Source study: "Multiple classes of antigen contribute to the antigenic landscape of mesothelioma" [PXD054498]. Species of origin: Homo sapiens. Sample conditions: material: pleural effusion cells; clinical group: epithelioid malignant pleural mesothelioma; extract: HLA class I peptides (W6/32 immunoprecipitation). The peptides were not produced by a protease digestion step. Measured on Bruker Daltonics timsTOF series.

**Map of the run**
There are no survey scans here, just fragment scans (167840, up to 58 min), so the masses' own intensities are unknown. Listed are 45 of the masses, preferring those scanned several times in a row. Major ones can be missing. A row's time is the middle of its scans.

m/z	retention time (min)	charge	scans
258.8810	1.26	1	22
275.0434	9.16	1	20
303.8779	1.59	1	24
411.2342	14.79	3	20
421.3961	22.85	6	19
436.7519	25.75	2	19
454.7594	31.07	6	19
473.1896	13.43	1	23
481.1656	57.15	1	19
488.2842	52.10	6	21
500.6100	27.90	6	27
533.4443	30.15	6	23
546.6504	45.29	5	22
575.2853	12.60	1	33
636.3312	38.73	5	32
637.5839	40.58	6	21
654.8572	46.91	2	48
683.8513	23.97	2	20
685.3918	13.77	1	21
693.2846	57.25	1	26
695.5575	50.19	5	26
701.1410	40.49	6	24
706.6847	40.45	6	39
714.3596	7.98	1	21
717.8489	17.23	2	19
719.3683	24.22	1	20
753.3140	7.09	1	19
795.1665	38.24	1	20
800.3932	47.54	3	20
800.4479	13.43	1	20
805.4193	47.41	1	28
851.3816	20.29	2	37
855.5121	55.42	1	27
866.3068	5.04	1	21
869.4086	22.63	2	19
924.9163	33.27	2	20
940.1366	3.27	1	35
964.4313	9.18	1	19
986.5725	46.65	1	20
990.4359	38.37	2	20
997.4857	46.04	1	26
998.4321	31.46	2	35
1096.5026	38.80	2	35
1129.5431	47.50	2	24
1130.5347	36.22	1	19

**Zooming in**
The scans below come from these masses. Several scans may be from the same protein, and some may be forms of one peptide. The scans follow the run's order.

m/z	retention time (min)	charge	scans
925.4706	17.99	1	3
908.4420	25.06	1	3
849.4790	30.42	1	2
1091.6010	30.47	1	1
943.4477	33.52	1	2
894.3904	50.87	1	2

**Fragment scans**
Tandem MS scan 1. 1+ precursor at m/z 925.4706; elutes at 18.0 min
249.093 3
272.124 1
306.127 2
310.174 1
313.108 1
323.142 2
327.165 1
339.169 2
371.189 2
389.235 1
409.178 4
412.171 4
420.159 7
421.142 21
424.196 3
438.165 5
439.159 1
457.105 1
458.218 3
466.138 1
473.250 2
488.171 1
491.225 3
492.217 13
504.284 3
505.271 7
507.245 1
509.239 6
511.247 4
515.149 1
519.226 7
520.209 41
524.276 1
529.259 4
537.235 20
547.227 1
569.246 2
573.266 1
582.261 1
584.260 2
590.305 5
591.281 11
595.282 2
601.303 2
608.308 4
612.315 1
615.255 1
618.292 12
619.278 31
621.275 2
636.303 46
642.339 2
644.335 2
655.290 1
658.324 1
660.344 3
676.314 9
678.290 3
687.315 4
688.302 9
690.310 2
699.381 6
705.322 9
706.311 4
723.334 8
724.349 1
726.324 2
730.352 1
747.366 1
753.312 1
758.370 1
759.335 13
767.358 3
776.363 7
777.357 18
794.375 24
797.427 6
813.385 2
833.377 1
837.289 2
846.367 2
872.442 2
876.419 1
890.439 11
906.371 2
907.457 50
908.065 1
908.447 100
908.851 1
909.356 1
Best match: QHGDVVSAI
Match confidence: 0.99
From: Na(+)/H(+) exchange regulatory cofactor NHE-RF1 (NHERF1, O14745)
Fragment matches:
int. GDV	272.124
b3	323.142
int. GDVV	371.189
y4	389.235
int. HGDV	409.178
b4-H2O	420.159
b4-NH3	421.142
b4	438.165
a5	509.239
b5-H2O	519.226
b5-NH3	520.209
b5	537.235
a6	608.308
b6-H2O	618.292
b6-NH3	619.278
b6	636.303
y7-H2O	642.339
y7	660.344
b7-H2O	705.322
b7-NH3	706.311
b7	723.334
b7 isotope	724.349
b8-H2O	776.363
b8	794.375
precursor-H2O	907.457

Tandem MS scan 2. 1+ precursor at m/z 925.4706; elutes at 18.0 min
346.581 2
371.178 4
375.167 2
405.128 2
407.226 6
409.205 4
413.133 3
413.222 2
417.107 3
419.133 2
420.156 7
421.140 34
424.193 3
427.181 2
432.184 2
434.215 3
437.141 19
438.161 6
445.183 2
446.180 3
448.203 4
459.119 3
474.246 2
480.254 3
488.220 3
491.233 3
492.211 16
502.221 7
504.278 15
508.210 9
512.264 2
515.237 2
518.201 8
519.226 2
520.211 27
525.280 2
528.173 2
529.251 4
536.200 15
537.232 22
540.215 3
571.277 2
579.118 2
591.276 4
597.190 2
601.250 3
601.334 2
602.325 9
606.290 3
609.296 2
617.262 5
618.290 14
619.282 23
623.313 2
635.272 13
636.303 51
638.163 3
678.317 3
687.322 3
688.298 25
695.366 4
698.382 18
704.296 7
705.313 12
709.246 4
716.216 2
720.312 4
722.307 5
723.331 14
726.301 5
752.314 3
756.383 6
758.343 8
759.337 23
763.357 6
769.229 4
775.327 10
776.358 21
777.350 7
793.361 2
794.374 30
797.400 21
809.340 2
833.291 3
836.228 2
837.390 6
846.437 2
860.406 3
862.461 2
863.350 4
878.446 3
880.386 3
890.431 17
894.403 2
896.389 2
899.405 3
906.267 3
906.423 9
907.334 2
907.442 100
Same precursor as scan 1 and at about the same time. Recurring here: scan 1's b4, b5, b6, b7 and b8.
Best match: QHGDVVSAI
Match confidence: 0.99
From: Na(+)/H(+) exchange regulatory cofactor NHE-RF1 (NHERF1, O14745)
Fragment matches:
b4-H2O	420.156
b4-NH3	421.140
b4	438.161
b5-H2O	519.226
b5-NH3	520.211
b5	537.232
b6-H2O	618.290
b6-NH3	619.282
b6	636.303
b7-H2O	705.313
b7	723.331
b8-H2O	776.358
b8-NH3	777.350
b8	794.374
y8	797.400
precursor-H2O	907.442

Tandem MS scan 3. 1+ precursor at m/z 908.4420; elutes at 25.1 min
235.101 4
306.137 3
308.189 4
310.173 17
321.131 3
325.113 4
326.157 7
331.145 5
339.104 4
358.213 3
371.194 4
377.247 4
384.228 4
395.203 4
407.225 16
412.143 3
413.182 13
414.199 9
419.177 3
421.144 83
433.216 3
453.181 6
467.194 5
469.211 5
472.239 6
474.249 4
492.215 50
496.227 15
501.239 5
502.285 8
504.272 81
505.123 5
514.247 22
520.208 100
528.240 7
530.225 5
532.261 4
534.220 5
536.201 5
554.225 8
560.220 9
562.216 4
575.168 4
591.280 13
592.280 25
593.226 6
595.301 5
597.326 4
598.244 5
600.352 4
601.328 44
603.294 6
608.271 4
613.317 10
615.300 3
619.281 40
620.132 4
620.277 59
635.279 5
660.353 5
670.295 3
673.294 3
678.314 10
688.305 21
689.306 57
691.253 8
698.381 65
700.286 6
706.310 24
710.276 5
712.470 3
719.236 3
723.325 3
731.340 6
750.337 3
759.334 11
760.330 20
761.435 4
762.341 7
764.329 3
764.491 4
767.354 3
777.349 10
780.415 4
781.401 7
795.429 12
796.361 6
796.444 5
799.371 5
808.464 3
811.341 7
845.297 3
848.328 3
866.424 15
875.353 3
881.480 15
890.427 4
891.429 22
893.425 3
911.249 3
Compared with scan 1, this peptide measures about 17.03 Da lighter. The peaks in common include that scan's y7. Shifted by that mass: scan 1's b4 to 421.144, b5 to 520.208, b6 to 619.281, b7 to 706.310, b8 to 777.349.
Best match: (pyro)-QHGDVVSAI
Match confidence: 0.99
From: Na(+)/H(+) exchange regulatory cofactor NHE-RF1 (NHERF1, O14745)
Fragment matches:
int. GDVV	371.194
b4	421.144
a5	492.215
b5	520.208
a6	591.280
b6	619.281
y7	660.353
a7	678.314
b7-H2O	688.305
b7	706.310
b8-H2O	759.334
b8	777.349
precursor-H2O	890.427

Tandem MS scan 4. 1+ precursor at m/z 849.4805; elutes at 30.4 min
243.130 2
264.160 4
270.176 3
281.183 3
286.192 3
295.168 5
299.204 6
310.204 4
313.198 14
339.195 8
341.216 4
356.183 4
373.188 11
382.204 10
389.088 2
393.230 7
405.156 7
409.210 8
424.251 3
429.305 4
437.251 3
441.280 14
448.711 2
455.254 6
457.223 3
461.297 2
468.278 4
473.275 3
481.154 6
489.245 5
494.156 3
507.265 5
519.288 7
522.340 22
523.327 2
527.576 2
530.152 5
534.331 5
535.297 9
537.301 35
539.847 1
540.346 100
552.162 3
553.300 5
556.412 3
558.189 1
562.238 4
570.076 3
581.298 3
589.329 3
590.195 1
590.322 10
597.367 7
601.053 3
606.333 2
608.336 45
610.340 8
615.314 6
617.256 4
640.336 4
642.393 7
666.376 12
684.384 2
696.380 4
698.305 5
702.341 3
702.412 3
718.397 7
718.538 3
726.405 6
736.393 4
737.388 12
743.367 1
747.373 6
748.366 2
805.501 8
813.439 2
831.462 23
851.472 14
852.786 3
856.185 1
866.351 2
Best match: IQAKVGSF
Match confidence: 0.99
From: Caspase-2 (CASP2, P42575)
Fragment matches:
int. AKV	299.204
y4	409.210
b4-NH3	424.251
b4	441.280
y5-H2O	519.288
b5-H2O	522.340
b5-NH3	523.327
y5	537.301
b5	540.346
y6-H2O	590.322
b6	597.367
y6	608.336
y7	736.393
precursor-H2O	831.462

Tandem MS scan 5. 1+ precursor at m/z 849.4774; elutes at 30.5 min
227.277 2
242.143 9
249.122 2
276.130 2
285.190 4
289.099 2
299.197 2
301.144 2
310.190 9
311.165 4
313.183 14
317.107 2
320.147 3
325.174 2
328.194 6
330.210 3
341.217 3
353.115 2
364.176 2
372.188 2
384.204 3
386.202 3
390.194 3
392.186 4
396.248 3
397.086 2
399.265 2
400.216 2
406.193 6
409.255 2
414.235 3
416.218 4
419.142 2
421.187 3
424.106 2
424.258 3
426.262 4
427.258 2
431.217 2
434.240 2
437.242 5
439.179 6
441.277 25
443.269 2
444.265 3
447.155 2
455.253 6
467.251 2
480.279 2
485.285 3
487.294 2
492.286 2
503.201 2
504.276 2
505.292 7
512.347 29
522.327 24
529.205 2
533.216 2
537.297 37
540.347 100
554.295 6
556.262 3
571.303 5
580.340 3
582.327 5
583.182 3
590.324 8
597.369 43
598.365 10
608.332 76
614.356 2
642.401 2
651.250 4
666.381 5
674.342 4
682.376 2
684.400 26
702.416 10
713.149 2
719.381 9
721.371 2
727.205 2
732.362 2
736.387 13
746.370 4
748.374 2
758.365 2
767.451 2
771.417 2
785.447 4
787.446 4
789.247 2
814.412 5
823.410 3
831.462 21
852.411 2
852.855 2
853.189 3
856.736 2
The same precursor as scan 4 and at about the same time. The peaks in common include scan 4's b4, b5, b6, y5, y6 and y7.
Best match: IQAKVGSF
Match confidence: 0.99
From: Caspase-2 (CASP2, P42575)
Fragment matches:
b2	242.143
a3	285.190
b3	313.183
int. QAK	328.194
b4-NH3	424.258
int. QAKV	427.258
b4	441.277
a5	512.347
b5-H2O	522.327
y5	537.297
b5	540.347
b6-NH3	580.340
y6-H2O	590.324
b6	597.369
b6 isotope	598.365
y6	608.332
b7-H2O	666.381
b7	684.400
y7-NH3	719.381
y7	736.387
precursor-H2O	831.462

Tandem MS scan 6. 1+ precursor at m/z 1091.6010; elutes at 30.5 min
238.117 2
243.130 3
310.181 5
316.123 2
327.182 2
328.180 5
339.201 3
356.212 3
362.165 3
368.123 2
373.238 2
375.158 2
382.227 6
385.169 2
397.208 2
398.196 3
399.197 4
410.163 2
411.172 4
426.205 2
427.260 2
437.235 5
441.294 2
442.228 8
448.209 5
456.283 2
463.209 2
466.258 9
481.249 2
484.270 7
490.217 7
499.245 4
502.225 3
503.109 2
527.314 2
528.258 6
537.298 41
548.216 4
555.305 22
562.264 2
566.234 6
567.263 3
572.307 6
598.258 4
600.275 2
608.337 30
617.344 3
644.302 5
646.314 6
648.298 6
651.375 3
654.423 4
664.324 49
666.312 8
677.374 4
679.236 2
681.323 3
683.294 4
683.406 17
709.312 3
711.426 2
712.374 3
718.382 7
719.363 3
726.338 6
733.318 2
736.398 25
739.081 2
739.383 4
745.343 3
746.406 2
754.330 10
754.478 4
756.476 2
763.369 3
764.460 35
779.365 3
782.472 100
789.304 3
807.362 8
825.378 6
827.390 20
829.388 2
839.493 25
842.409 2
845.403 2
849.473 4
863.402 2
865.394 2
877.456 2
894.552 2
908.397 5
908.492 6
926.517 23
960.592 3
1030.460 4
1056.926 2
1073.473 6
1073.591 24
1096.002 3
Relative to scan 4, the neutral mass is about 242.12 Da heavier. The peaks in common include scan 4's y5, y6 and y7. Moved by the same mass: that scan's b4 to 683.406 (b6 here), b5 to 782.472 (b7 here), b6 to 839.493 (b8 here).
Best match: ELIQAKVGSF
Match confidence: 0.99
From: Caspase-2 (CASP2, P42575)
Fragment matches:
b2	243.130
b3	356.212
int. QAKV	427.260
a4	456.283
b4	484.270
a5	527.314
y5	537.298
b5	555.305
y6	608.337
b6	683.406
y7-H2O	718.382
y7-NH3	719.363
y7	736.398
a7	754.478
b7-H2O	764.460
b7	782.472
b8	839.493
y8	849.473
b9-H2O	908.492
b9	926.517
precursor-H2O	1073.591
Probably co-isolated: YTYPTGAATF, charge 1, m/z 1091.50; its peaks: y6 567.263, y7 664.324, b6 683.294, b7 754.330, b8 825.378, y8 827.390

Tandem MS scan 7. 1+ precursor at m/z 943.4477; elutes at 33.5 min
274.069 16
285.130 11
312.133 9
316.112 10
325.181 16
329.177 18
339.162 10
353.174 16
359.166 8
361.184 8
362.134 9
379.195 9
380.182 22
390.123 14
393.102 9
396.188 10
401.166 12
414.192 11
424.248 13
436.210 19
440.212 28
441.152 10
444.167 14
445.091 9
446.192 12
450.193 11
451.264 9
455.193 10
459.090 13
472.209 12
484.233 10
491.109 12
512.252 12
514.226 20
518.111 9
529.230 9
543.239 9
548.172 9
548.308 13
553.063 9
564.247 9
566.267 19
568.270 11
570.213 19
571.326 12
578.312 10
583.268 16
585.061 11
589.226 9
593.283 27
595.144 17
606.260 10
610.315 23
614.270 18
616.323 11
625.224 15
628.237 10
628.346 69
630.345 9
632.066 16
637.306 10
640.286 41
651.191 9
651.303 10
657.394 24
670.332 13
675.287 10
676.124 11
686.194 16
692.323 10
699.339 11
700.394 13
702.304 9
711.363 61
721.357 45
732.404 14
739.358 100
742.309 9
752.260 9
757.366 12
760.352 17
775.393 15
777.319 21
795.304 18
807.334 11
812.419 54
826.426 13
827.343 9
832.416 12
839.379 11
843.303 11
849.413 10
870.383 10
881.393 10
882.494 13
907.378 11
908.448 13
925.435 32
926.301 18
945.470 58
Best match: GEEPVAGVW
Match confidence: 0.99
From: Glutamate-rich WD repeat-containing protein 1 (GRWD1, Q9BQ67)
Fragment matches:
b3	316.112
int. PVAG	325.181
y3	361.184
int. PVAGV	424.248
b6	583.268
y6	628.346
b7	640.286
a8	711.363
b8-H2O	721.357
b8	739.358
y7	757.366
precursor-H2O	925.435

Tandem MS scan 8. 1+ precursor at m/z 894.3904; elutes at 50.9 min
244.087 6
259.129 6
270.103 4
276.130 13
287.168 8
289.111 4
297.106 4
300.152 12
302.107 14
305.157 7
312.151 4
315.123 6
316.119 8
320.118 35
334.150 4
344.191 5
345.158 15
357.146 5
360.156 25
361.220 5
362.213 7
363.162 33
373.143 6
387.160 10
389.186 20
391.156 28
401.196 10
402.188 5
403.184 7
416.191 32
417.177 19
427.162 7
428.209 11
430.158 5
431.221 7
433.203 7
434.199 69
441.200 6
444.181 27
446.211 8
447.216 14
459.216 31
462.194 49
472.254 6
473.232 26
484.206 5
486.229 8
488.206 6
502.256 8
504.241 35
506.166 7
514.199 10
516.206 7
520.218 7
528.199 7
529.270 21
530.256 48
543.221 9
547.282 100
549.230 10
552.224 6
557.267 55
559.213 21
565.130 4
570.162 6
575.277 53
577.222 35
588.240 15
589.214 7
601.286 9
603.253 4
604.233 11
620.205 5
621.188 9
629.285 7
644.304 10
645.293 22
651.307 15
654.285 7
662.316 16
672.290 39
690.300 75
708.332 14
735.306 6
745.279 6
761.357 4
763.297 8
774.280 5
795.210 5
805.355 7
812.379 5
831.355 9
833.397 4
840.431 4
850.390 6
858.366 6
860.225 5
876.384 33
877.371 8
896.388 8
Best match: GEGFALDW
Match confidence: 0.99
From: Glutamate-rich WD repeat-containing protein 1 (GRWD1, Q9BQ67)
Fragment matches:
b3	244.087
int. GFA	276.130
int. ALD	300.152
y2-H2O	302.107
y2	320.118
a4	363.162
b4-H2O	373.143
b4	391.156
y3	433.203
a5	434.199
b5-H2O	444.181
int. FALD	447.216
b5	462.194
y4-H2O	486.229
y4	504.241
a6	547.282
b6-H2O	557.267
b6	575.277
y5	651.307
a7	662.316
b7-H2O	672.290
b7	690.300
y6	708.332
precursor-H2O	876.384
precursor-NH3	877.371

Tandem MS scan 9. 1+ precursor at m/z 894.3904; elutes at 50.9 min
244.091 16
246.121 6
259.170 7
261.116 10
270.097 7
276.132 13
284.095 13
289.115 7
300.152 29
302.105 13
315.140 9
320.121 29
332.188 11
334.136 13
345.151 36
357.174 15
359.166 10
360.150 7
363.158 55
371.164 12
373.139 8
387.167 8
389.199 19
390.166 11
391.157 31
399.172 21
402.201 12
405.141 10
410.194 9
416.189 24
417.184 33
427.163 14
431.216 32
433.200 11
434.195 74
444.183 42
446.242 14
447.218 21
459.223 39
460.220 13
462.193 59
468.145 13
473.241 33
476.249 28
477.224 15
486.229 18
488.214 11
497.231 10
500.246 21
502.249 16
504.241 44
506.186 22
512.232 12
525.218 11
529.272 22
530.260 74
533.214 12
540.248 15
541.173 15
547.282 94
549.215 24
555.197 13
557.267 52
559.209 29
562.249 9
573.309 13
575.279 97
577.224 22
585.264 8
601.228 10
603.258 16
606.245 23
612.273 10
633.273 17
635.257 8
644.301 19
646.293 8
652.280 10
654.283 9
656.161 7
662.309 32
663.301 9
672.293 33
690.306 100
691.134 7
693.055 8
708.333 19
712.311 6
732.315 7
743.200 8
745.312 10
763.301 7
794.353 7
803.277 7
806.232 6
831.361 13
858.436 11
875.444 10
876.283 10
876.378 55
The same precursor as scan 8 and at about the same time. The peaks in common include that scan's b4, b5, b6, b7, y2, y3, y4 and y6.
Best match: GEGFALDW
Match confidence: 0.99
From: Glutamate-rich WD repeat-containing protein 1 (GRWD1, Q9BQ67)
Fragment matches:
b3	244.091
int. GFA	276.132
int. ALD	300.152
y2	320.121
int. EGF	334.136
a4	363.158
b4	391.157
y3	433.200
a5	434.195
b5-H2O	444.183
int. FALD	447.218
b5	462.193
y4-H2O	486.229
y4	504.241
a6	547.282
b6-H2O	557.267
b6	575.279
a7	662.309
a7 isotope	663.301
b7-H2O	672.293
b7	690.306
y6	708.333
precursor-H2O	876.378

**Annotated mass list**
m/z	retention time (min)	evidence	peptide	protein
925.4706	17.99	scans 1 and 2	QHGDVVSAI	NHERF1
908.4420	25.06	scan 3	(pyro)-QHGDVVSAI	NHERF1
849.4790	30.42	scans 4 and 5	IQAKVGSF	CASP2
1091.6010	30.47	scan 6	ELIQAKVGSF	CASP2
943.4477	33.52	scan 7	GEEPVAGVW	GRWD1
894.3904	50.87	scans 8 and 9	GEGFALDW	GRWD1

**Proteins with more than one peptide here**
- Scans 4, 5 and 6: 2 peptides of Caspase-2 (CASP2, P42575). These scans cover residues 72-81 of its 452 residues.
- Scans 7, 8 and 9: 2 peptides of Glutamate-rich WD repeat-containing protein 1 (GRWD1, Q9BQ67). These scans cover residues 161-169 and 215-222 of its 446 residues.